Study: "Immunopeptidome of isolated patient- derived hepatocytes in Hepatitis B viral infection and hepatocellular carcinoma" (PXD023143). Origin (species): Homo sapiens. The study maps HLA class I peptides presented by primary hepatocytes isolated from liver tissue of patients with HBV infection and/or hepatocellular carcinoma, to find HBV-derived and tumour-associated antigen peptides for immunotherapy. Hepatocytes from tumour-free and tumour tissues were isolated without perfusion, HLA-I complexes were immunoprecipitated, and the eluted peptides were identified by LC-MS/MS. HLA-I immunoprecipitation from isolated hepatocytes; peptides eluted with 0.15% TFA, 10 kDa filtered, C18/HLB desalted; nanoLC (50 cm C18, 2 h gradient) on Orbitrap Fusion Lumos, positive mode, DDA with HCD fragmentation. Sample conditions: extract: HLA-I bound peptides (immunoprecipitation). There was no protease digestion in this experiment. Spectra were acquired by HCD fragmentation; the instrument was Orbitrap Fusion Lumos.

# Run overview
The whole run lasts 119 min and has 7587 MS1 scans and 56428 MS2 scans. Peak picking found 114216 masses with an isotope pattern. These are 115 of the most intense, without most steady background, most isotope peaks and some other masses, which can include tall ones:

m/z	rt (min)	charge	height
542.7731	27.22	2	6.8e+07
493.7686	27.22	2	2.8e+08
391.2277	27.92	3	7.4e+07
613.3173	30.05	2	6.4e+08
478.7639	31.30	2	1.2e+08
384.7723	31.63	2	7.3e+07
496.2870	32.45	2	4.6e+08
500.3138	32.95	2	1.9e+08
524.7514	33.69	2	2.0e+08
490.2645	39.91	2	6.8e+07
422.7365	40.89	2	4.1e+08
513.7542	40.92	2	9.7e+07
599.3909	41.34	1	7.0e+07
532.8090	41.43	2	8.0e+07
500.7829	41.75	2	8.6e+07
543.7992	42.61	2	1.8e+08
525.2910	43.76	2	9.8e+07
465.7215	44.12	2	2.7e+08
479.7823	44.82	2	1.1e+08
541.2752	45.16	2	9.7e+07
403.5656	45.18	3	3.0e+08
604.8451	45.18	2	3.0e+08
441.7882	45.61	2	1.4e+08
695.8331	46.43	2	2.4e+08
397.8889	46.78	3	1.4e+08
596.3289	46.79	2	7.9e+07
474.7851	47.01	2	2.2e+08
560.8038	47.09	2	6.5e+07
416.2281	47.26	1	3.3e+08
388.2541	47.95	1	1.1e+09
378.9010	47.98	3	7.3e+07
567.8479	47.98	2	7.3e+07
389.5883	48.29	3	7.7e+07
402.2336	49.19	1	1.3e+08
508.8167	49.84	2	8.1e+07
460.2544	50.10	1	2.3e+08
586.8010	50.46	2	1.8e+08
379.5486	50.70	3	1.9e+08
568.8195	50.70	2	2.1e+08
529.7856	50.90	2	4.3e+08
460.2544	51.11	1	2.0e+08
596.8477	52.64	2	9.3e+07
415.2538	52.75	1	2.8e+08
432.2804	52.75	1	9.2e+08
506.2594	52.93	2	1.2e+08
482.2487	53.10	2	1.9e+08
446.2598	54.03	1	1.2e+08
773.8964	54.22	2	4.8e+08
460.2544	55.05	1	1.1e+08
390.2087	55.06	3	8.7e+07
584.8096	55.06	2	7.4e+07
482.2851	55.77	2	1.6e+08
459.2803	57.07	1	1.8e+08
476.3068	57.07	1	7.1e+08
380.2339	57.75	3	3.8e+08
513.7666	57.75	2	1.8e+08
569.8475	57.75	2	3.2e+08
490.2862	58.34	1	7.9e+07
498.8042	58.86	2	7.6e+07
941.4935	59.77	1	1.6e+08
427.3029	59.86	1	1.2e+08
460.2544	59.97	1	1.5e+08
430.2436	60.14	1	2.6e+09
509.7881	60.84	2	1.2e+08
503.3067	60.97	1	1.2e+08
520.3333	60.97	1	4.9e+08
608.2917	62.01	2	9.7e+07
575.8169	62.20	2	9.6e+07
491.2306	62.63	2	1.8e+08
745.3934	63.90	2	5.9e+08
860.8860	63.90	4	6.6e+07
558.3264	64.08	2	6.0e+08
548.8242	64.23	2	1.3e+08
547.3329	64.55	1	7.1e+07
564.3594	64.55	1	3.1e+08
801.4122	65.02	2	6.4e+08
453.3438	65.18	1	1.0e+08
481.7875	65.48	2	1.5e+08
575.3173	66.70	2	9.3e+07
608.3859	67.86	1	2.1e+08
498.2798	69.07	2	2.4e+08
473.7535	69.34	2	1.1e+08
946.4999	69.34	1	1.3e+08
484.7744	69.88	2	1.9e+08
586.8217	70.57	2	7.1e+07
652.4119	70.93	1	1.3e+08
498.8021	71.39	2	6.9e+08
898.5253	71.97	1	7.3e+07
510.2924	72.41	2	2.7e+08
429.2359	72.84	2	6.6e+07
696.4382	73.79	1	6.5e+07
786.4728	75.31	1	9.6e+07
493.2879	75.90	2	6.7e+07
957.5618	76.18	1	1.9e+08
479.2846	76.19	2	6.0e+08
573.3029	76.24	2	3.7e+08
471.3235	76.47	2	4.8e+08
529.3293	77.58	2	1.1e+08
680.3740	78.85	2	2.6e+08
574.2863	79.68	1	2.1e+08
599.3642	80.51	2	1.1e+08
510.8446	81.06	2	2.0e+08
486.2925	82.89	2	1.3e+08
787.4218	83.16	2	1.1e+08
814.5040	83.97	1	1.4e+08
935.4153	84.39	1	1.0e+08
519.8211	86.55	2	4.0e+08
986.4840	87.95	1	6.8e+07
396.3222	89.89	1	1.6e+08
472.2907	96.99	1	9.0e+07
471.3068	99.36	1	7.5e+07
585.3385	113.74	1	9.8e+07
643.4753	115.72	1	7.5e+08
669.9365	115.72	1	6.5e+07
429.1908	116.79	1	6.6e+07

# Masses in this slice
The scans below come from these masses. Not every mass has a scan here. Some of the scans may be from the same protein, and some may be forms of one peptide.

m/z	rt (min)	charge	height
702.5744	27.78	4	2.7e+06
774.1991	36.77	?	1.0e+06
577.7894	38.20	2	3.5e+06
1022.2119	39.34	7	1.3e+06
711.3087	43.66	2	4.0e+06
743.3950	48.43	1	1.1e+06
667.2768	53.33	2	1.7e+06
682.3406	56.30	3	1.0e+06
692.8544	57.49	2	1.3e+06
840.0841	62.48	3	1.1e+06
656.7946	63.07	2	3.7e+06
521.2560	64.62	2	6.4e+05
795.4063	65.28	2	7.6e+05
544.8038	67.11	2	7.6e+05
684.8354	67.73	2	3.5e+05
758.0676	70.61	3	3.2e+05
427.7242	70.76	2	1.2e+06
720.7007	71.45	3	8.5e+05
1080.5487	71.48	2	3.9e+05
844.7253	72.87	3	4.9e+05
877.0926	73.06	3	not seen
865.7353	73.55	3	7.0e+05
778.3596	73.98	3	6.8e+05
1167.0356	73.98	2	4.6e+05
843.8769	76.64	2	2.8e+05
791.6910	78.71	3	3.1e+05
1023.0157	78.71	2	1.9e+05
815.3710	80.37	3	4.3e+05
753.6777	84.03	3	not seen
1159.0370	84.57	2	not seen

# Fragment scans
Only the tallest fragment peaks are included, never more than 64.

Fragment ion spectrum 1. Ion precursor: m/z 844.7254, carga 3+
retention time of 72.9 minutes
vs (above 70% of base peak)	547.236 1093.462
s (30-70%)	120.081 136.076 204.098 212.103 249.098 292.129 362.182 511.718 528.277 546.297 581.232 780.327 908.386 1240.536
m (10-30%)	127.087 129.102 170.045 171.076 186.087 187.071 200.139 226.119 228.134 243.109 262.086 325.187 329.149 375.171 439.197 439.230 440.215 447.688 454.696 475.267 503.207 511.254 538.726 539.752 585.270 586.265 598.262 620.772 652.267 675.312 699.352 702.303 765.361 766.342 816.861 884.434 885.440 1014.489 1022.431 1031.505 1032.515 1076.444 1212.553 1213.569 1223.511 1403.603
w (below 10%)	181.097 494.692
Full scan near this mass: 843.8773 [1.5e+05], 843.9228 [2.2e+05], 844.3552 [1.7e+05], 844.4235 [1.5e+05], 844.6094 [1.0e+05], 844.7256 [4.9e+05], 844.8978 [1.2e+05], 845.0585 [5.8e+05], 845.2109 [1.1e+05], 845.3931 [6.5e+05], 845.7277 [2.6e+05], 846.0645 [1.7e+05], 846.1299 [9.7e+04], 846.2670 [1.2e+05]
Peaks accounted for: immonium F (120.081); immonium Y (136.076); y2-H2O (186.087); y2-NH3 (187.071); QV-CO internal (200.139); y2 (204.098); PN internal (212.103); QV internal (228.134); QN internal (243.109); NM[+15.9949] internal (262.086); YQ internal (292.129); PNL internal (325.187); LNM[+15.9949] internal (375.171); FYQ internal (439.197); PNLN internal (439.230); b8 2+ (454.696); b9-NH3 2+ (503.207); y5-NH3 (511.254); b9 2+ (511.718); y5 (528.277); b10-NH3 2+ (538.726); b10 2+ (547.236); b5 (581.232); b11 2+ (620.772); b6 (652.267); y6 (675.312); b12 2+ (702.303); b7 (780.327); b8 (908.386); b9 (1022.431); b10-NH3 (1076.444); b10 (1093.462); b11-NH3 (1223.511); b11 (1240.536); b12 (1403.603)
First choice: AQHDEAQQNAFYQVLNM[+15.9949]PNLNA
Assignment confidence: confident
Not ruled out: none close

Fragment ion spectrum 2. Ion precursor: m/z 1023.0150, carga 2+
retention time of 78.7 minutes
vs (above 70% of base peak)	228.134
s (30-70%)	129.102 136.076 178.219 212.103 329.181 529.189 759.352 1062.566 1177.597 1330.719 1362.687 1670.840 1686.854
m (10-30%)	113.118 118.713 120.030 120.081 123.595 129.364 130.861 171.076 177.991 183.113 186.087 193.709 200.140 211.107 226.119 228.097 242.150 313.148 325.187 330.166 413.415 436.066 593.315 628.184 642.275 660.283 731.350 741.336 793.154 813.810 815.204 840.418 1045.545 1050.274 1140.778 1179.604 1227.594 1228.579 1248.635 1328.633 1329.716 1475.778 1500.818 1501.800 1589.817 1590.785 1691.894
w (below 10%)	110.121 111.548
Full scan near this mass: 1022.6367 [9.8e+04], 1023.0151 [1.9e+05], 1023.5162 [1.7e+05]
Peaks accounted for: immonium F (120.081); a2 (200.140); b2-NH3 (211.107); b2 (228.134); PNL internal (325.187); y3-H2O (329.181); y3-NH3 (330.166); y9-NH3 (1045.545); y9 (1062.566); y10 (1177.597); y11 (1248.635); y12 (1362.687); y13 (1475.778); y14 (1589.817); y15 (1686.854)
First choice: LNMPNLNADQRNGFIQSL
Assignment confidence: fairly confident
Not ruled out: none close

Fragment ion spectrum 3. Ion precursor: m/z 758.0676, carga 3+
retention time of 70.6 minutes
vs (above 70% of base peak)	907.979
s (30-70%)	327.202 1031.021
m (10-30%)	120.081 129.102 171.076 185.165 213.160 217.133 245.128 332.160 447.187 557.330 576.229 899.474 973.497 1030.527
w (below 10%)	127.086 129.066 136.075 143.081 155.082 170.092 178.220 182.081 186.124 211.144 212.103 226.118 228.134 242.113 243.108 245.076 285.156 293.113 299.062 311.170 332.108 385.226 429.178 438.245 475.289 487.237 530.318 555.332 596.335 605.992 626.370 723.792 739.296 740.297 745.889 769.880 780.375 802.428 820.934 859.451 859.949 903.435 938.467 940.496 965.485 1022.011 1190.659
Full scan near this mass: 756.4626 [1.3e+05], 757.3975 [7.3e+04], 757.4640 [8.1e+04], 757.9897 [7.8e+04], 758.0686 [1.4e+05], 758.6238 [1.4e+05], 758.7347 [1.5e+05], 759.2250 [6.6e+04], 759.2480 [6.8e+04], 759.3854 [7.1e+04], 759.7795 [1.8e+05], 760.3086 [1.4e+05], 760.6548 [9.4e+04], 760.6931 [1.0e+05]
Peaks accounted for: immonium F (120.081); y1-H2O (129.102); a2 (185.165); PN internal (212.103); b2 (213.160); LN internal (228.134); b3 (327.202); y4 (475.289); y13 2+ (745.889); y14 2+ (802.428); y15 2+ (859.451); y15 2+ isotope (859.949); y16 2+ (907.979); y17 2+ (973.497); y18-NH3 2+ (1022.011); y18 2+ (1030.527); y18 2+ isotope (1031.021); y10 (1190.659)
First choice: VLNMPNLNADQRNGFIQSLK
Assignment confidence: fairly confident
Not ruled out: none close

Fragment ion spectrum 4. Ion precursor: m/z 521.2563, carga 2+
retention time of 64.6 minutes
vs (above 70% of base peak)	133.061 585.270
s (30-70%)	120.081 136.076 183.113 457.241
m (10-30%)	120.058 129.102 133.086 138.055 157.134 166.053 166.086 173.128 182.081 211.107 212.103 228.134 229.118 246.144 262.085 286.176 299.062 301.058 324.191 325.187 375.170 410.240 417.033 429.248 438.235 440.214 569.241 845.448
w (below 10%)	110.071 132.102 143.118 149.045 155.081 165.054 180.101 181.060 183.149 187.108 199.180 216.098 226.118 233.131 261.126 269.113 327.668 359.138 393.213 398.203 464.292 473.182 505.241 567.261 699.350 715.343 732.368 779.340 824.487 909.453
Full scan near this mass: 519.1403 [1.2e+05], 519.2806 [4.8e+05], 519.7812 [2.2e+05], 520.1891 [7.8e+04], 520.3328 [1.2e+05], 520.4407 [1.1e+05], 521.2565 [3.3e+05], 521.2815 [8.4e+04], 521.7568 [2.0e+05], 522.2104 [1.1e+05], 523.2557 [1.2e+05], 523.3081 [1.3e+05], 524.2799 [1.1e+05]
Peaks accounted for: y1 (133.061); a2 (183.113); b2 (211.107); y2-H2O (228.134); y2-NH3 (229.118); y2 (246.144); b3 (324.191); PNL internal (325.187); NM[+15.9949]P internal (359.138); LNM[+15.9949] internal (375.170); a4 (410.240); b4 (438.235); y4-NH3 (440.214); y4 (457.241); NM[+15.9949]PN internal (473.182); b5-H2O (567.261); b5 (585.270); b7-CH4SO (732.368); b7-NH3 (779.340); b8-CH4SO (845.448); b8 (909.453)
First choice: [-17.0265]-QVLNM[+15.9949]PNLN
Assignment confidence: confident
Not ruled out: none close

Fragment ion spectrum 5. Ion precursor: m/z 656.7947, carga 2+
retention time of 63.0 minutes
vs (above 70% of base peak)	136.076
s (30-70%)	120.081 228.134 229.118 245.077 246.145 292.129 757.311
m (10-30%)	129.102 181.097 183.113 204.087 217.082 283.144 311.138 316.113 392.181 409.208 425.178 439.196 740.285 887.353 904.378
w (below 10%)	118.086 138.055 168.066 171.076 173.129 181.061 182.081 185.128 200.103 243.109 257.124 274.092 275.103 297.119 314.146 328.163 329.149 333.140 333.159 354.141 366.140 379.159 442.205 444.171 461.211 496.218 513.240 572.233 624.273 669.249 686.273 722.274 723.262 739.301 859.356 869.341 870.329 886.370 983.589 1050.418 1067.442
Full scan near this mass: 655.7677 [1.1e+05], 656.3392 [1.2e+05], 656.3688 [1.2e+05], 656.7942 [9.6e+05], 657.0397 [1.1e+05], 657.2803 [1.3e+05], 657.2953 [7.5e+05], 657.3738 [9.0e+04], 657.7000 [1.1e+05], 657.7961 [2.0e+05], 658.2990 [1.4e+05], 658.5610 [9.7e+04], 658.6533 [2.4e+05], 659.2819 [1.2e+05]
Peaks accounted for: y1 (118.086); immonium F (120.081); immonium Y (136.076); AQ internal (200.103); a2 (217.082); y2-H2O (228.134); y2-NH3 (229.118); QN internal (243.109); b2 (245.077); y2 (246.145); QQ internal (257.124); FY-CO internal (283.144); YQ internal (292.129); FY internal (311.138); QNA internal (314.146); b3 (316.113); AQQ internal (328.163); y3-NH3 (392.181); y3 (409.208); FYQ internal (439.196); AQQN internal (442.205); b4 (444.171); QNAF internal (461.211); NAFY internal (496.218); b5 (572.233); b6-NH3 (669.249); b6 (686.273); b7-H2O (739.301); b7-NH3 (740.285); b7 (757.311); b8-H2O (886.370); b8-NH3 (887.353); b8 (904.378); b9-NH3 (1050.418); b9 (1067.442)
First choice: DEAQQNAFYQV
Assignment confidence: confident
Not ruled out: none close

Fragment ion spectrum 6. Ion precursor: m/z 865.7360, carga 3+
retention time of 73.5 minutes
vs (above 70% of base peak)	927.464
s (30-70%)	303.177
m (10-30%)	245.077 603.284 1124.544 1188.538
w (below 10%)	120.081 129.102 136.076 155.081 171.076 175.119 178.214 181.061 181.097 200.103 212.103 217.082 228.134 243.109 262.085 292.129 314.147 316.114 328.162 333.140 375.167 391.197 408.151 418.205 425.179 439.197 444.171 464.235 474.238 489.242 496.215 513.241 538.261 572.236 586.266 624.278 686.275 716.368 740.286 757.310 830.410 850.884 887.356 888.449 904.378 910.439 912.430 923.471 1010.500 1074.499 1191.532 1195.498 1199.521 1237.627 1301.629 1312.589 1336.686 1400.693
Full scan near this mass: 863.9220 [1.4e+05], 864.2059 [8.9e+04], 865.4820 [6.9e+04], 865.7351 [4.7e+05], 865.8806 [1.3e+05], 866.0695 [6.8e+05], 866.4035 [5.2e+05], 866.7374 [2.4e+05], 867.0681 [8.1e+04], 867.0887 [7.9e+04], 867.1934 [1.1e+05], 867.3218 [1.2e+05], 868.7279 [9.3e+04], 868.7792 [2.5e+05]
Relative to scan 5, the neutral mass is about 1282.61 Da heavier. The peaks in common include that scan's b2, b3, b4, b5, b6, b7 and b8. Shifted by that mass: scan 5's y1 to 1400.693 (y12 here).
Peaks accounted for: immonium F (120.081); immonium Y (136.076); y1 (175.119); AQ internal (200.103); PN internal (212.103); a2 (217.082); QV internal (228.134); QN internal (243.109); b2 (245.077); NM[+15.9949] internal (262.085); YQ internal (292.129); y2 (303.177); QNA internal (314.147); b3 (316.114); AQQ internal (328.162); LNM[+15.9949] internal (375.167); YQV internal (391.197); y3 (418.205); FYQ internal (439.197); b4 (444.171); y8 2+ (464.235); VLNM[+15.9949] internal (474.238); y4 (489.242); NAFY internal (496.215); b5 (572.236); y5 (603.284); b6 (686.275); y6 (716.368); b7-NH3 (740.286); b7 (757.310); y7 (830.410); b8-NH3 (887.356); b8 (904.378); y8-NH3 (910.439); y8 (927.464); y9-CH4SO (1010.500); y9 (1074.499); y10-CH4SO (1124.544); y10 (1188.538); b10 (1195.498); y11-CH4SO (1237.627); y11 (1301.629); y12 (1400.693)
First choice: DEAQQNAFYQVLNM[+15.9949]PNLNADQR
Assignment confidence: confident
Not ruled out: none close

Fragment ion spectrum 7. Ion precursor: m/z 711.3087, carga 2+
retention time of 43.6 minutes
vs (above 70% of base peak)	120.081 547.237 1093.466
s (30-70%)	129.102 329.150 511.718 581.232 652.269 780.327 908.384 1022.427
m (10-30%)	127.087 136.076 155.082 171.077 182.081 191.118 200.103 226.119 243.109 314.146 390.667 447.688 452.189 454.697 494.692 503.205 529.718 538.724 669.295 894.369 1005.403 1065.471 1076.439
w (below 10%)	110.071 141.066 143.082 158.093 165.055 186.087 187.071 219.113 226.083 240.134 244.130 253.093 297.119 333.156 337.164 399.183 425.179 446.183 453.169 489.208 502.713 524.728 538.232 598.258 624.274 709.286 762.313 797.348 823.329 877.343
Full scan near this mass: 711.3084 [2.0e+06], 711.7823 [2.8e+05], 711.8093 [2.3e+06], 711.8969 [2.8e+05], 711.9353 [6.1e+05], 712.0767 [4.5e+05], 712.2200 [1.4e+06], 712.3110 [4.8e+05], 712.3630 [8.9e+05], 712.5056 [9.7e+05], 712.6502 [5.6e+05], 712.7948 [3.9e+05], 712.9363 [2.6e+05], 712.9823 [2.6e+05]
Against scan 1, this peptide measures about 1110.55 Da lighter. Shared peaks include that scan's b6, b7, b8, b8 2+, b9, b9 2+, b10 and b10 2+.
Peaks accounted for: immonium H (110.071); immonium F (120.081); immonium Y (136.076); NA-CO internal (158.093); y1 (182.081); NA internal (186.087); AF-CO internal (191.118); b2 (200.103); AF internal (219.113); QN internal (243.109); HD internal (253.093); QNA internal (314.146); y2 (329.150); NAF internal (333.156); b3 (337.164); b7 2+ (390.667); b8-NH3 2+ (446.183); b4 (452.189); HDEA internal (453.169); b8 2+ (454.697); b9-H2O 2+ (502.713); b9-NH3 2+ (503.205); b9 2+ (511.718); b10-H2O 2+ (538.232); b10-NH3 2+ (538.724); b10 2+ (547.237); b5 (581.232); a6 (624.274); b6 (652.269); b7-H2O (762.313); b7 (780.327); b8 (908.384); b9-NH3 (1005.403); b9 (1022.427); a10 (1065.471); b10-NH3 (1076.439); b10 (1093.466)
First choice: AQHDEAQQNAFY
Assignment confidence: confident
Not ruled out: none close

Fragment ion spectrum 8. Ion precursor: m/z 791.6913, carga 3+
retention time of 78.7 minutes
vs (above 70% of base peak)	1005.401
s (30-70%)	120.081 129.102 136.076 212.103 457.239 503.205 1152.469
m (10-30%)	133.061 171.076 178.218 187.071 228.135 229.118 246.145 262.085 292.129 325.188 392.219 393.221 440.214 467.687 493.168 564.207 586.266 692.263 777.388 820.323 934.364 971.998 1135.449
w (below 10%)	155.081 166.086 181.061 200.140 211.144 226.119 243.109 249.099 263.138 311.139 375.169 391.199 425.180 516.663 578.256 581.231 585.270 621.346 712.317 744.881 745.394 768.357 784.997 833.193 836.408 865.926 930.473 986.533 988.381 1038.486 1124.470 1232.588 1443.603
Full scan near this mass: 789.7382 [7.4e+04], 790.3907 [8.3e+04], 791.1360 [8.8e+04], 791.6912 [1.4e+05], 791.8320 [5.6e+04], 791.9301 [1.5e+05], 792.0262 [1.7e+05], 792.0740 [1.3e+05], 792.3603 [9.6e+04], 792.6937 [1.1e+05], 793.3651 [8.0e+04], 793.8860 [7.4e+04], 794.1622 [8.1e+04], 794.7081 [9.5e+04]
Relative to scan 4, this peptide measures about 1331.55 Da heavier. Shared peaks include scan 4's y1, y2 and y4.
Peaks accounted for: immonium F (120.081); y1 (133.061); immonium Y (136.076); PN internal (212.103); y2-H2O (228.135); y2-NH3 (229.118); QN internal (243.109); y2 (246.145); b2 (249.099); NM[+15.9949] internal (262.085); YQ internal (292.129); FY internal (311.139); PNL internal (325.188); LNM[+15.9949] internal (375.169); YQV internal (391.199); y4-NH3 (440.214); y4 (457.239); b8 2+ (467.687); b4 (493.168); b9 2+ (503.205); b5 (564.207); b6 (692.263); b7 (820.323); y8 (930.473); b8 (934.364); b9-NH3 (988.381); b9 (1005.401); a10 (1124.470); b10-NH3 (1135.449); b10 (1152.469); b12 (1443.603)
First choice: [-17.0265]-QHDEAQQNAFYQVLNM[+15.9949]PNLN
Assignment confidence: confident
Not ruled out: none close

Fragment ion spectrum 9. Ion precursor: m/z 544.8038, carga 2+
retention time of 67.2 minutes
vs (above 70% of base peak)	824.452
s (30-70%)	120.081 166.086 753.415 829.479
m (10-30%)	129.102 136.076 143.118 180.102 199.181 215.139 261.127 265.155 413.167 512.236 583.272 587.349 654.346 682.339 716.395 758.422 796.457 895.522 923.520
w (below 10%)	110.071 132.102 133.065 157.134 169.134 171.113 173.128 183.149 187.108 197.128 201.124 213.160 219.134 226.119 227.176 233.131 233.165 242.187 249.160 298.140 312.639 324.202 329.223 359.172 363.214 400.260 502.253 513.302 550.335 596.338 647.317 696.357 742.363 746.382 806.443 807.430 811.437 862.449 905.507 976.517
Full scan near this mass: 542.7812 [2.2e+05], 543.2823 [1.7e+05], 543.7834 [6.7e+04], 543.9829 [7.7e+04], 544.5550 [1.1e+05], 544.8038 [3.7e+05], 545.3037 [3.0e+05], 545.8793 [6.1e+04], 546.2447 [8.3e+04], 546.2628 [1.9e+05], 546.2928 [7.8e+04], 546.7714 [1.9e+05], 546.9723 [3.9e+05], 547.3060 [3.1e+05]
Peaks accounted for: immonium F (120.081); VA-CO internal (143.118); y1 (166.086); VA internal (171.113); b2 (242.187); y2 (265.155); PEA internal (298.140); PEAD internal (413.167); PEADV internal (512.236); PEADVA internal (583.272); b6 (654.346); b7 (753.415); a8 (796.457); b8-H2O (806.443); b8-NH3 (807.430); b8 (824.452); a9 (895.522); b9-H2O (905.507); b9 (923.520)
First choice: KLPEADVAVF
Assignment confidence: confident
Not ruled out: none close

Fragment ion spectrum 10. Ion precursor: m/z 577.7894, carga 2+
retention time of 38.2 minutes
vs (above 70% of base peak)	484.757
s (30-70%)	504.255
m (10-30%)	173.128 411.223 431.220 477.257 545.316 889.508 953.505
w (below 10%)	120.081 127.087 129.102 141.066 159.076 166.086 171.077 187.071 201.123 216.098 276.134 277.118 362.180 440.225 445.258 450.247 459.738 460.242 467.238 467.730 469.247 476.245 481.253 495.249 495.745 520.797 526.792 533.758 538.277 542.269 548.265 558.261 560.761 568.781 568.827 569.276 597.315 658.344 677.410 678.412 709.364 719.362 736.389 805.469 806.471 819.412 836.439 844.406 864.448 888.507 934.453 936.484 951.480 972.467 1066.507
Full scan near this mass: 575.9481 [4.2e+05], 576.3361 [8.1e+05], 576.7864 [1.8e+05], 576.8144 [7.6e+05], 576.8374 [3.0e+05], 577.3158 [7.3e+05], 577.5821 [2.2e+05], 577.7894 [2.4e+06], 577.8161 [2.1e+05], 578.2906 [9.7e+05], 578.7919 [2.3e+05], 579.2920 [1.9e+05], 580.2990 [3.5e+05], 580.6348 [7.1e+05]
Peaks accounted for: immonium F (120.081); a2 (159.076); y1 (166.086); b2 (187.071); SQ internal (216.098); y2-H2O (276.134); y2-NH3 (277.118); b7 2+ (431.220); y3 (450.247); y7-NH3 2+ (476.245); y7 2+ (484.757); b8 2+ (495.249); y8-NH3 2+ (533.758); y8 2+ (542.269); b5 (558.261); precursor-H2O 2+ (568.781); precursor-NH3 2+ (569.276); y4 (597.315); y5-NH3 (736.389); b7-NH3 (844.406); y6-NH3 (864.448); y7-NH3 (951.480); b8-NH3 (972.467); y8-NH3 (1066.507)
First choice: ADSQRFRQF
Assignment confidence: confident
Not ruled out: none close

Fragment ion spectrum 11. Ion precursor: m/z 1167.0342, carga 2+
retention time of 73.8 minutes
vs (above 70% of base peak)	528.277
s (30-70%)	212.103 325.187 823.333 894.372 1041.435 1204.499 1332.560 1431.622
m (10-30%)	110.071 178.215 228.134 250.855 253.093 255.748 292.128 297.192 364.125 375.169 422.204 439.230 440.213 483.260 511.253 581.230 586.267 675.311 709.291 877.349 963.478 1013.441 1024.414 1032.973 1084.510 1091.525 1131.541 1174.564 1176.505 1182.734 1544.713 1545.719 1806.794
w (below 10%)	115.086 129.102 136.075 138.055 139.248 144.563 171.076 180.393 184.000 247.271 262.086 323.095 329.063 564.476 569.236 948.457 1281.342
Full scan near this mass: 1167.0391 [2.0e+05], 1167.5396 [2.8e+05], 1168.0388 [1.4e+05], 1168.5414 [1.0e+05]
Against scan 1, this peptide measures about 199.10 Da lighter. The peaks in common include that scan's y5 and y6. Moved by the same mass: scan 1's b7 to 581.230 (b5 here), b8 to 709.291 (b6 here), b9 to 823.333 (b7 here), b10 to 894.372 (b8 here), b11 to 1041.435 (b9 here).
Peaks accounted for: immonium H (110.071); immonium Y (136.075); PN internal (212.103); QV internal (228.134); b2 (253.093); NM[+15.9949] internal (262.086); YQ internal (292.128); PNL internal (325.187); b3-H2O (364.125); LNM[+15.9949] internal (375.169); PNLN internal (439.230); y5-NH3 (511.253); y5 (528.277); b5 (581.230); y6 (675.311); b6 (709.291); b7 (823.333); b8-NH3 (877.349); b8 (894.372); a9 (1013.441); b9-NH3 (1024.414); b9 (1041.435); a10 (1176.505); b10 (1204.499); b11 (1332.560); b12 (1431.622); b13 (1544.713); b13 isotope (1545.719)
First choice: HDEAQQNAFYQVLNM[+15.9949]PNLNA
Assignment confidence: confident
Not ruled out: none close

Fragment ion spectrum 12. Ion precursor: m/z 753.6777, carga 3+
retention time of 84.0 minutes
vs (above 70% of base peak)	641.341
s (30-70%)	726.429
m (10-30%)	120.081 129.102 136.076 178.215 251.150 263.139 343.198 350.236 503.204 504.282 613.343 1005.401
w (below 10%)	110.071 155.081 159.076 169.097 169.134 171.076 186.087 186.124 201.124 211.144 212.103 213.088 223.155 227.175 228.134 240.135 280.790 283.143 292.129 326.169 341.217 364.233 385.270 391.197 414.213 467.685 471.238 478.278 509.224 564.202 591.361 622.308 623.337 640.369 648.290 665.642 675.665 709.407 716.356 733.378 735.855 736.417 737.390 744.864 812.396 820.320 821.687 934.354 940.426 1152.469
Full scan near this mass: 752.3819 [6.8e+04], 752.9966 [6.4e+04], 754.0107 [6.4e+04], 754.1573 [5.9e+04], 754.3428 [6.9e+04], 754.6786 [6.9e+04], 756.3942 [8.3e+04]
Against scan 8, the neutral mass is about 114.04 Da lighter. Recurring here: scan 8's b5, b7, b8 2+, b9, b9 2+ and b10. Shifted by that mass: that scan's y4 to 343.198 (y3 here).
Peaks accounted for: immonium H (110.071); immonium F (120.081); immonium Y (136.076); y2-H2O (228.134); y3-NH3 (326.169); QVL internal (341.217); y3 (343.198); YQV internal (391.197); b8 2+ (467.685); b9 2+ (503.204); YQVL internal (504.282); b5 (564.202); b7 (820.320); b9 (1005.401); b10 (1152.469)
First choice: [-17.0265]-QHDEAQQNAFYQVLNM[+15.9949]PNL
Assignment confidence: fairly confident
Not ruled out: none close

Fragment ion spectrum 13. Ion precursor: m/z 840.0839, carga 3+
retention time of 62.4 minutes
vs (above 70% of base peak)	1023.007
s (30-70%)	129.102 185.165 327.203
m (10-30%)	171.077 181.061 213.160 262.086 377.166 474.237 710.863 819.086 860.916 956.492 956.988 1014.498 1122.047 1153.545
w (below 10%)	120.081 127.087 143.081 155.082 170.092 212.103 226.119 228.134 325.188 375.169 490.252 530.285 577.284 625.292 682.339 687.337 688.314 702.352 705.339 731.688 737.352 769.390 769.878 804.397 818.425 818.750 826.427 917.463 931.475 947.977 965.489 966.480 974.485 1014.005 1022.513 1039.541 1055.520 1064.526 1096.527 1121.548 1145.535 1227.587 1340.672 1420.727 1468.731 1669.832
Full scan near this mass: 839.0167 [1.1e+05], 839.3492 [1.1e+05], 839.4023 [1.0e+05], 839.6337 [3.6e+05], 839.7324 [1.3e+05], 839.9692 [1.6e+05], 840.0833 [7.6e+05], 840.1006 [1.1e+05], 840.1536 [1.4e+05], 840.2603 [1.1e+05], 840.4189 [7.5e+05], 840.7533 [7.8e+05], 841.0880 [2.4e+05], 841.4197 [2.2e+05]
Relative to scan 3, this peptide measures about 246.05 Da heavier. Recurring here: that scan's b2 and b3. Shifted by that mass, divided by the ion's charge: scan 3's y17 2+ to 1096.527 (y19 2+ here), y18 2+ to 1153.545 (y20 2+ here).
Peaks accounted for: immonium F (120.081); a2 (185.165); PN internal (212.103); b2 (213.160); LN internal (228.134); NM[+15.9949] internal (262.086); PNL internal (325.188); b3 (327.203); LNM[+15.9949] internal (375.169); y3 (377.166); b4 (474.237); y4 (490.252); y5 (577.284); PNLNAD internal (625.292); y6-H2O (687.337); y6-NH3 (688.314); y12-NH3 2+ (702.352); y6 (705.339); y12 2+ (710.863); y7 (818.425); precursor-CH4SO 3+ (818.750); precursor-CH4SO 3+ isotope (819.086); y15 2+ (860.916); y16 2+ (917.463); y8 (965.489); b9-NH3 (966.480); y17 2+ (974.485); y18-H2O 2+ (1014.005); y18-NH3 2+ (1014.498); y9 (1022.513); y18 2+ (1023.007); y19-CH4SO 2+ (1064.526); y19 2+ (1096.527); y20-CH4SO 2+ (1121.548); y20-CH4SO 2+ isotope (1122.047); y20 2+ (1153.545); y12 (1420.727)
First choice: VLNM[+15.9949]PNLNADQRNGFIQSLKDD
Assignment confidence: confident
Not ruled out: none close

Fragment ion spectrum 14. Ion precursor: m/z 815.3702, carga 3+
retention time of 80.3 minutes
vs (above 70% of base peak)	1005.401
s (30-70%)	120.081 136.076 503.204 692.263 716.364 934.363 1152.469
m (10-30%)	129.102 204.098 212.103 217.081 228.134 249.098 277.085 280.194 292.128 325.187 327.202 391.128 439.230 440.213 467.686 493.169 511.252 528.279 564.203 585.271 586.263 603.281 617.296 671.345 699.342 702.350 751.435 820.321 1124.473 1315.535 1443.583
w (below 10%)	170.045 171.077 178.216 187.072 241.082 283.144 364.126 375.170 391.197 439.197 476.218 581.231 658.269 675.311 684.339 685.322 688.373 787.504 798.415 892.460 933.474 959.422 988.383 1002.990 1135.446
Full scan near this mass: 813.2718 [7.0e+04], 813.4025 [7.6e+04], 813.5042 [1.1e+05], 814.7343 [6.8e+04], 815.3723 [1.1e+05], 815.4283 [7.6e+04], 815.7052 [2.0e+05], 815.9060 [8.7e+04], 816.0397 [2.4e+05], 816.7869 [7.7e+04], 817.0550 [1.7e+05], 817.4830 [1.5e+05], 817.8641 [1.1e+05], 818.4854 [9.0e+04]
Compared with scan 8, this peptide measures about 71.04 Da heavier. Shared peaks include scan 8's b6, b7, b8, b8 2+, b9, b9 2+, b10 and b12. Shifted by that mass: that scan's y1 to 204.098 (y2 here), y4 to 528.279 (y5 here).
Peaks accounted for: immonium F (120.081); immonium Y (136.076); y2-NH3 (187.072); y2 (204.098); PN internal (212.103); QV internal (228.134); b2 (249.098); YQ internal (292.128); PNL internal (325.187); VLN internal (327.202); b3 (364.126); LNM[+15.9949] internal (375.170); YQV internal (391.197); FYQ internal (439.197); PNLN internal (439.230); b8 2+ (467.686); b4 (493.169); b9 2+ (503.204); y5-NH3 (511.252); y5 (528.279); b5 (564.203); b11 2+ (658.269); y6 (675.311); b6 (692.263); b7 (820.321); b8 (934.363); b9-NH3 (988.383); b9 (1005.401); a10 (1124.473); b10-NH3 (1135.446); b10 (1152.469); b11 (1315.535); b12 (1443.583)
First choice: [-17.0265]-QHDEAQQNAFYQVLNM[+15.9949]PNLNA
Assignment confidence: confident
Not ruled out: none close

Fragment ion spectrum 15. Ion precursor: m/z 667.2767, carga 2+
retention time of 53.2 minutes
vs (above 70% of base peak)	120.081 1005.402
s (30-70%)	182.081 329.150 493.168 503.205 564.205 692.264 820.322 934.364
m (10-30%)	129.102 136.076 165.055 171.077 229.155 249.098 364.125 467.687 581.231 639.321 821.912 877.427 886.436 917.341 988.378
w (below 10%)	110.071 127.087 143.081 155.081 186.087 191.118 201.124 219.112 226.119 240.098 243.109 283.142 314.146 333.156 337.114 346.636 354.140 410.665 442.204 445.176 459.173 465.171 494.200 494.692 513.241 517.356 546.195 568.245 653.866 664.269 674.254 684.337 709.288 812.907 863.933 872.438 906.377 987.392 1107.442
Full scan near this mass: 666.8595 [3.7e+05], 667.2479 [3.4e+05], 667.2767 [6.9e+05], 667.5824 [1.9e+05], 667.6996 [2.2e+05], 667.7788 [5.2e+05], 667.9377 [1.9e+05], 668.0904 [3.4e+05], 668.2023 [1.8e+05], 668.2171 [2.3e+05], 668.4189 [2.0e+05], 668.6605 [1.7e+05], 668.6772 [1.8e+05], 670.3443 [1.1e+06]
Compared with scan 7, this peptide measures about 88.06 Da lighter. Shared peaks include that scan's y1 and y2. Shifted by that mass: scan 7's b3 to 249.098 (b2 here), b4 to 364.125 (b3 here), b5 to 493.168 (b4 here), b6 to 564.205 (b5 here), b7 to 692.264 (b6 here).
Peaks accounted for: immonium H (110.071); immonium F (120.081); immonium Y (136.076); y1 (182.081); NA internal (186.087); AF-CO internal (191.118); AF internal (219.112); QN internal (243.109); b2 (249.098); QNA internal (314.146); y2 (329.150); NAF internal (333.156); b6 2+ (346.636); b3 (364.125); b7 2+ (410.665); AQQN internal (442.204); b8-NH3 2+ (459.173); a4 (465.171); b8 2+ (467.687); b4 (493.168); b9-H2O 2+ (494.200); b9-NH3 2+ (494.692); b9 2+ (503.205); b5-H2O (546.195); b5 (564.205); a6 (664.269); b6-H2O (674.254); b6 (692.264); b7 (820.322); a8 (906.377); b8-NH3 (917.341); b8 (934.364); b9-H2O (987.392); b9-NH3 (988.378); b9 (1005.402)
First choice: [-17.0265]-QHDEAQQNAFY
Assignment confidence: confident
Not ruled out: none close

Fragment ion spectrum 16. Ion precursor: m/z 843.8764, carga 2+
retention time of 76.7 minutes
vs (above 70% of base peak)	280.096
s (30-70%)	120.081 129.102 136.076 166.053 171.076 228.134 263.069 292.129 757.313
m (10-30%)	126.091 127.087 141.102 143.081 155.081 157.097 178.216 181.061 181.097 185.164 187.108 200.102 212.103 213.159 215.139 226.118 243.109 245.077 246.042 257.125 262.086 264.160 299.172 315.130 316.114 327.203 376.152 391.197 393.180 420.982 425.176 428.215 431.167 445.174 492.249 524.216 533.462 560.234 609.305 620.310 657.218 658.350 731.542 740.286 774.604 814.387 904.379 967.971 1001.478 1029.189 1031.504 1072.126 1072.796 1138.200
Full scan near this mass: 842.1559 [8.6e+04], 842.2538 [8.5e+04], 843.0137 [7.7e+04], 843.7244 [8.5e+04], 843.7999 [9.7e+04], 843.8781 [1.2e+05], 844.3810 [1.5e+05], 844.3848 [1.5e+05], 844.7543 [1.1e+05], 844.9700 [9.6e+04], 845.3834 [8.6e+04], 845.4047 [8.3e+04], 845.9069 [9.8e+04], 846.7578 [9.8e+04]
Relative to scan 6, the neutral mass is about 908.45 Da lighter. The peaks in common include scan 6's b2, b3, b7 and b8. Shifted by that mass: that scan's y9 to 166.053 (y1 here), y10 to 280.096 (y2 here), y11 to 393.180 (y3 here), y12 to 492.249 (y4 here).
Peaks accounted for: immonium F (120.081); immonium Y (136.076); y1 (166.053); b2 (245.077); y2-H2O (262.086); y2-NH3 (263.069); y2 (280.096); b3 (316.114); VLN internal (327.203); y3-NH3 (376.152); YQV internal (391.197); y3 (393.180); y4 (492.249); y5 (620.310); b7-NH3 (740.286); b7 (757.313); b8 (904.379); y8 (1001.478)
First choice: DEAQQNAFYQVLNM[+15.9949]
Assignment confidence: confident
Not ruled out: none close

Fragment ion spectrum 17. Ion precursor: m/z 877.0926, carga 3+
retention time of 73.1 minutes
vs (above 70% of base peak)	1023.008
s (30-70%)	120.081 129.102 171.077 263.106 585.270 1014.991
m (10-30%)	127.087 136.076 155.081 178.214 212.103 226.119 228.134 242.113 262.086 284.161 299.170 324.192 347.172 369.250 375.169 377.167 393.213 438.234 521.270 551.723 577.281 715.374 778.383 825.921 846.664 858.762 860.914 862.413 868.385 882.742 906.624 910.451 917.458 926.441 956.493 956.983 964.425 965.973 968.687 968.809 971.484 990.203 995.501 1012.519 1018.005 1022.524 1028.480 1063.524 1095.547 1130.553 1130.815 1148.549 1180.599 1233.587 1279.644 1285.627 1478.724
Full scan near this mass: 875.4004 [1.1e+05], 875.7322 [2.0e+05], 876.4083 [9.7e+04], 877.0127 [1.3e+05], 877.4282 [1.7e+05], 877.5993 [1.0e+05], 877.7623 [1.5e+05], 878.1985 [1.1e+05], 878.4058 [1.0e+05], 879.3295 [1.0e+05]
Against scan 4, the neutral mass is about 1587.76 Da heavier. The peaks in common include that scan's b3, b4 and b5.
Peaks accounted for: immonium F (120.081); LNA internal (299.170); b3 (324.192); LNM[+15.9949] internal (375.169); y3 (377.167); b4 (438.234); b5-CH4SO (521.270); y5 (577.281); b5 (585.270); y15 2+ (860.914); y16 2+ (917.458); y17-NH3 2+ (965.973); b18-H2O 2+ (1018.005); y9 (1022.524); y18 2+ (1023.008)
First choice: [-17.0265]-QVLNM[+15.9949]PNLNADQRNGFIQSLKDD
Assignment confidence: fairly confident
Not ruled out: none close

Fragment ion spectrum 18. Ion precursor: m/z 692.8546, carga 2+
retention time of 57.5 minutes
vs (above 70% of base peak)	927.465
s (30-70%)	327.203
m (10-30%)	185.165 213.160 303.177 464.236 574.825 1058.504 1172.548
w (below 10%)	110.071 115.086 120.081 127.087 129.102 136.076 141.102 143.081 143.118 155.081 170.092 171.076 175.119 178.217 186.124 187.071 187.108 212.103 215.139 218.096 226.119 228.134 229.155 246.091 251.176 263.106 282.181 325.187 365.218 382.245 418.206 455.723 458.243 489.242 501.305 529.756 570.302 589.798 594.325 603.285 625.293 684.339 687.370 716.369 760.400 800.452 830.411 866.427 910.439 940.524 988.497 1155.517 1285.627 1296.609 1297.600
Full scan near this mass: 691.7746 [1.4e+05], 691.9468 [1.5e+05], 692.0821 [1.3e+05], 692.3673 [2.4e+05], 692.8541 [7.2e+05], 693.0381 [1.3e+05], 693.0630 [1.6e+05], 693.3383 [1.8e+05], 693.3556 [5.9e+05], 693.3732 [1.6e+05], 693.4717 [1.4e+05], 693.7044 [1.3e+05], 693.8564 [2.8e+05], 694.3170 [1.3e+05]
Relative to scan 3, the neutral mass is about 887.49 Da lighter. Recurring here: scan 3's b2 and b3. Moved by the same mass, divided by the ion's charge: scan 3's y10 to 303.177 (y2 here), y16 2+ to 464.236 (y8 2+ here), y17 2+ to 529.756 (y9 2+ here).
Peaks accounted for: y1 (175.119); a2 (185.165); AD internal (187.071); PN internal (212.103); b2 (213.160); NM-CO internal (218.096); LN internal (228.134); NM internal (246.091); y2 (303.177); PNL internal (325.187); b3 (327.203); y3 (418.206); y8-NH3 2+ (455.723); b4 (458.243); y8 2+ (464.236); y4 (489.242); y9 2+ (529.756); y5 (603.285); PNLNAD internal (625.293); precursor-NH3 2+ (684.339); y6 (716.369); y7 (830.411); y8-NH3 (910.439); y8 (927.465); y9 (1058.504); y10-NH3 (1155.517); y10 (1172.548); y11 (1285.627)
First choice: VLNMPNLNADQR
Assignment confidence: confident
Not ruled out: none close

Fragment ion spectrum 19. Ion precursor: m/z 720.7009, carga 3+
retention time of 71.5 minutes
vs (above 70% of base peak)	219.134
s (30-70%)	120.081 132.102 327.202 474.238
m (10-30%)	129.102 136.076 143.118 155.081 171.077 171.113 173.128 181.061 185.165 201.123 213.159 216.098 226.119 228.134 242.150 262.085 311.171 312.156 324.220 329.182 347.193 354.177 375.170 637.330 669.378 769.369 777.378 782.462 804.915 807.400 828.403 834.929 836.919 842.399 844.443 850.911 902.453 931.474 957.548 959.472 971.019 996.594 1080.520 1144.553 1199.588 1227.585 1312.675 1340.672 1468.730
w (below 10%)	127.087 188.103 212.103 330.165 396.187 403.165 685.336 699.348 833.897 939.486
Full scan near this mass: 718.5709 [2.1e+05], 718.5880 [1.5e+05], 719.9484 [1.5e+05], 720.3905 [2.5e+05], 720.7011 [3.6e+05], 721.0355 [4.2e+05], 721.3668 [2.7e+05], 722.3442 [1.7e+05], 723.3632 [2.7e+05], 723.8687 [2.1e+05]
Compared with scan 13, the neutral mass is about 358.15 Da lighter. Recurring here: that scan's b2, b3 and b4. Moved by the same mass: scan 13's y4 to 132.102 (y1 here), y5 to 219.134 (y2 here), y6 to 347.193 (y3 here).
Peaks accounted for: immonium F (120.081); y1 (132.102); a2 (185.165); y2-H2O (201.123); b2 (213.159); y2 (219.134); b3 (327.202); y3-H2O (329.182); y3-NH3 (330.165); y3 (347.193); LNM[+15.9949] internal (375.170); b4 (474.238); b6 (685.336); b14 2+ (777.378); y15-H2O 2+ (834.929); b15-NH3 2+ (842.399); b15 2+ (850.911); b10-H2O (1080.520)
First choice: VLNM[+15.9949]PNLNADQRNGFIQSL
Assignment confidence: confident
Not ruled out: none close

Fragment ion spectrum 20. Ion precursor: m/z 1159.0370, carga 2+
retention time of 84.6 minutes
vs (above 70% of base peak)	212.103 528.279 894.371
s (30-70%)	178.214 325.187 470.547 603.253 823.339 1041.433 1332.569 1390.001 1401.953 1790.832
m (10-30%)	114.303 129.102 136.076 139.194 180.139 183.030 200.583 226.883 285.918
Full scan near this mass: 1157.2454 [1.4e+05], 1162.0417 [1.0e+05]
Against scan 11, the neutral mass is about 15.99 Da lighter. The peaks in common include that scan's b7, b8, b9, b11 and y5.
Peaks accounted for: immonium Y (136.076); PNL internal (325.187); y5 (528.279); b7 (823.339); b8 (894.371); b9 (1041.433); b11 (1332.569)
First choice: HDEAQQNAFYQVLNMPNLNA
Assignment confidence: fairly confident
Not ruled out: none close

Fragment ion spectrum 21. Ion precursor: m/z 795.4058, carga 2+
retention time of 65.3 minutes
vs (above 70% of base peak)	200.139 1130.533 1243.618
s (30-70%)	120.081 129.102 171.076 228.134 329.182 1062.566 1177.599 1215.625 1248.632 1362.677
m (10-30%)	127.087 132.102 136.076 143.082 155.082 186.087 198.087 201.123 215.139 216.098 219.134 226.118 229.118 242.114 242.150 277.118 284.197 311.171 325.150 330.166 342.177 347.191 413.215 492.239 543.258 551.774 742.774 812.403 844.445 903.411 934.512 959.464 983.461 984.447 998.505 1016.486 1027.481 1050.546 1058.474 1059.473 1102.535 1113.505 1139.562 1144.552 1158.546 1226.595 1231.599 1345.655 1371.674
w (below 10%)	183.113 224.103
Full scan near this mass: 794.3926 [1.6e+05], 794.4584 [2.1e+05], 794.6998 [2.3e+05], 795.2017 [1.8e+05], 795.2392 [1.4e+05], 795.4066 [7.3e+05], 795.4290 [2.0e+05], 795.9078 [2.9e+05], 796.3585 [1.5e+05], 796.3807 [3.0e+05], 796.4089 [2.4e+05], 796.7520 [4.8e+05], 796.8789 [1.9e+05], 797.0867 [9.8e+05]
Relative to scan 2, this peptide measures about 455.22 Da lighter. Shared peaks include scan 2's y9, y10, y11 and y12.
Peaks accounted for: immonium F (120.081); y1 (132.102); NA internal (186.087); QS-H2O internal (198.087); a2 (200.139); y2-H2O (201.123); QS internal (216.098); y2 (219.134); b2 (228.134); IQ internal (242.150); b3-NH3 (325.150); y3-H2O (329.182); y3-NH3 (330.166); b3 (342.177); y3 (347.191); b4 (413.215); b9 2+ (492.239); b7 (812.403); y8 (934.512); b9 (983.461); y9 (1062.566); a10 (1102.535); b10-NH3 (1113.505); b10 (1130.533); y10 (1177.599); a11 (1215.625); b11-NH3 (1226.595); y11-NH3 (1231.599); b11 (1243.618); y11 (1248.632); y12-NH3 (1345.655); y12 (1362.677); b12 (1371.674)
First choice: NLNADQRNGFIQSL
Assignment confidence: confident
Not ruled out: none close

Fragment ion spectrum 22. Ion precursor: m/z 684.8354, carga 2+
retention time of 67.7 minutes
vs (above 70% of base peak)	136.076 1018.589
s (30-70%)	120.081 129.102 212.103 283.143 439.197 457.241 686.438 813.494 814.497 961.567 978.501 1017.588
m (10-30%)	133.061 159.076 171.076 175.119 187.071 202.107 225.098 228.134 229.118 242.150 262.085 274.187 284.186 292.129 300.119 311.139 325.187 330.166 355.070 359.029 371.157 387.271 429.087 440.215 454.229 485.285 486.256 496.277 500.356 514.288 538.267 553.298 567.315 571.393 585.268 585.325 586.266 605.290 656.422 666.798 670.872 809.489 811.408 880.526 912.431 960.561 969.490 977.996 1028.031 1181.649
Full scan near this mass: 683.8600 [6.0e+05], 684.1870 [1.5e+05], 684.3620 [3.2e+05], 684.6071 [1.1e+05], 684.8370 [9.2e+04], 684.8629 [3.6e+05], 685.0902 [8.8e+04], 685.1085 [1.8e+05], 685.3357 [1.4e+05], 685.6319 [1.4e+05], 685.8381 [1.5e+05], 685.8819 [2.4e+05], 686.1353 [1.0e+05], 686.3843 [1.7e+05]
Against scan 4, this peptide measures about 327.16 Da heavier. Shared peaks include scan 4's y1 and y4. Moved by the same mass: that scan's b2 to 538.267 (b4 here), b5 to 912.431 (b7 here).
Peaks accounted for: immonium F (120.081); y1 (133.061); immonium Y (136.076); y2-H2O (228.134); y2-NH3 (229.118); a2 (283.143); b2 (311.139); PNL internal (325.187); b3 (439.197); y4-NH3 (440.215); y4 (457.241); b4 (538.267); b7 (912.431)
First choice: FYQVLNM[+15.9949]PNLN
Assignment confidence: confident
Not ruled out: none close

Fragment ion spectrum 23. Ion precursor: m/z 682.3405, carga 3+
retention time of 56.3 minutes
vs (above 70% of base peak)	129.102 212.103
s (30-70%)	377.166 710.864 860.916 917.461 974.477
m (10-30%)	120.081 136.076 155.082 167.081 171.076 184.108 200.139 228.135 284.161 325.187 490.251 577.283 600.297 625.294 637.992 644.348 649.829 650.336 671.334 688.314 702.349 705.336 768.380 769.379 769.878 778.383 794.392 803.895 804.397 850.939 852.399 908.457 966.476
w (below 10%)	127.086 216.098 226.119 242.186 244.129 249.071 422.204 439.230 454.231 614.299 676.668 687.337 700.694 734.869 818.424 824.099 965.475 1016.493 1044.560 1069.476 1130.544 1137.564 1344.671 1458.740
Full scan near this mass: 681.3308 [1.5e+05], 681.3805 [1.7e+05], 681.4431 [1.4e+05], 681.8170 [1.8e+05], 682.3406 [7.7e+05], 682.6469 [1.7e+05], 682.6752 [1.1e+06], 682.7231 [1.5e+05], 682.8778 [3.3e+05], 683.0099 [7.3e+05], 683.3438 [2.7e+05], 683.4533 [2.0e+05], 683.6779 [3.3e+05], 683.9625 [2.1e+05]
Relative to scan 13, the neutral mass is about 473.23 Da lighter. Shared peaks include scan 13's y4, y5, y6, y7, y12 2+, y15 2+, y16 2+ and y17 2+.
Peaks accounted for: immonium F (120.081); a2 (184.108); NL-CO internal (200.139); b2 (212.103); QS internal (216.098); NL internal (228.135); LK internal (242.186); KD internal (244.129); y2 (249.071); b3 (325.187); y3 (377.166); b4-NH3 (422.204); b4 (439.230); y4 (490.251); y5 (577.283); b11 2+ (614.299); b6 (625.294); precursor-NH3 3+ (676.668); y6-H2O (687.337); y6-NH3 (688.314); y12-NH3 2+ (702.349); y6 (705.336); y12 2+ (710.864); b13 2+ (734.869); y13 2+ (768.380); b14-H2O 2+ (769.379); b14-NH3 2+ (769.878); b14 2+ (778.383); y14 2+ (803.895); y14 2+ isotope (804.397); y7 (818.424); y15-NH3 2+ (852.399); y15 2+ (860.916); y16-H2O 2+ (908.457); y16 2+ (917.461); y17 2+ (974.477)
First choice: PNLNADQRNGFIQSLKDD
Assignment confidence: confident
Not ruled out: none close

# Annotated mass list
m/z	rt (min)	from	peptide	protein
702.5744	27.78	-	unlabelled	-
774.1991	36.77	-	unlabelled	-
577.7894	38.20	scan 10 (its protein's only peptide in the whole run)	ADSQRFRQF	SMC6 (rests on one peptide)
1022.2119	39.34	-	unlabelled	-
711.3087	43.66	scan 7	AQHDEAQQNAFY	spa of Staphylococcus aureus, a contaminant
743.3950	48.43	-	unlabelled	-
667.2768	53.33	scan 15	[-17.0265]-QHDEAQQNAFY	spa of Staphylococcus aureus, a contaminant
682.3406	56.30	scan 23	PNLNADQRNGFIQSLKDD	spa of Staphylococcus aureus, a contaminant
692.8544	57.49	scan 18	VLNMPNLNADQR	spa of Staphylococcus aureus, a contaminant
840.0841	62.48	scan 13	VLNM[+15.9949]PNLNADQRNGFIQSLKDD	spa of Staphylococcus aureus, a contaminant
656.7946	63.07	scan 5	DEAQQNAFYQV	spa of Staphylococcus aureus, a contaminant
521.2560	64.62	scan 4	[-17.0265]-QVLNM[+15.9949]PNLN	spa of Staphylococcus aureus, a contaminant
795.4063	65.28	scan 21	NLNADQRNGFIQSL	spa of Staphylococcus aureus, a contaminant
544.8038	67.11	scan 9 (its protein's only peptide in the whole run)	KLPEADVAVF	TEP1 (rests on one peptide)
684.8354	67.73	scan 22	FYQVLNM[+15.9949]PNLN	spa of Staphylococcus aureus, a contaminant
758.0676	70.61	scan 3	VLNMPNLNADQRNGFIQSLK	spa of Staphylococcus aureus, a contaminant
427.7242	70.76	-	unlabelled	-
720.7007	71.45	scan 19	VLNM[+15.9949]PNLNADQRNGFIQSL	spa of Staphylococcus aureus, a contaminant
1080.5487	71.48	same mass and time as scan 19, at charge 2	VLNM[+15.9949]PNLNADQRNGFIQSL	spa of Staphylococcus aureus, a contaminant
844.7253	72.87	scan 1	AQHDEAQQNAFYQVLNM[+15.9949]PNLNA	spa of Staphylococcus aureus, a contaminant
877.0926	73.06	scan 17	[-17.0265]-QVLNM[+15.9949]PNLNADQRNGFIQSLKDD	spa of Staphylococcus aureus, a contaminant
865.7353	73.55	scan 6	DEAQQNAFYQVLNM[+15.9949]PNLNADQR	spa of Staphylococcus aureus, a contaminant
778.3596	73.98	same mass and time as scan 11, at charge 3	HDEAQQNAFYQVLNM[+15.9949]PNLNA	spa of Staphylococcus aureus, a contaminant
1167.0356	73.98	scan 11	HDEAQQNAFYQVLNM[+15.9949]PNLNA	spa of Staphylococcus aureus, a contaminant
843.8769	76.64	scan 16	DEAQQNAFYQVLNM[+15.9949]	spa of Staphylococcus aureus, a contaminant
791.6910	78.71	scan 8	[-17.0265]-QHDEAQQNAFYQVLNM[+15.9949]PNLN	spa of Staphylococcus aureus, a contaminant
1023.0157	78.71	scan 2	LNMPNLNADQRNGFIQSL	spa of Staphylococcus aureus, a contaminant
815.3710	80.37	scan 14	[-17.0265]-QHDEAQQNAFYQVLNM[+15.9949]PNLNA	spa of Staphylococcus aureus, a contaminant
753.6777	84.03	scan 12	[-17.0265]-QHDEAQQNAFYQVLNM[+15.9949]PNL	spa of Staphylococcus aureus, a contaminant
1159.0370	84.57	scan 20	HDEAQQNAFYQVLNMPNLNA	spa of Staphylococcus aureus, a contaminant

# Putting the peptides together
- Scans 1, 2, 3, 4, 5, 6, 7, 8, 11, 12, 13, 14, 15, 16, 17, 18, 19, 20, 21, 22 and 23: 20 peptides of Immunoglobulin G-binding protein A (spa, P38507, Staphylococcus aureus), a common contaminant. These scans cover residues 37-71 of its 508 residues.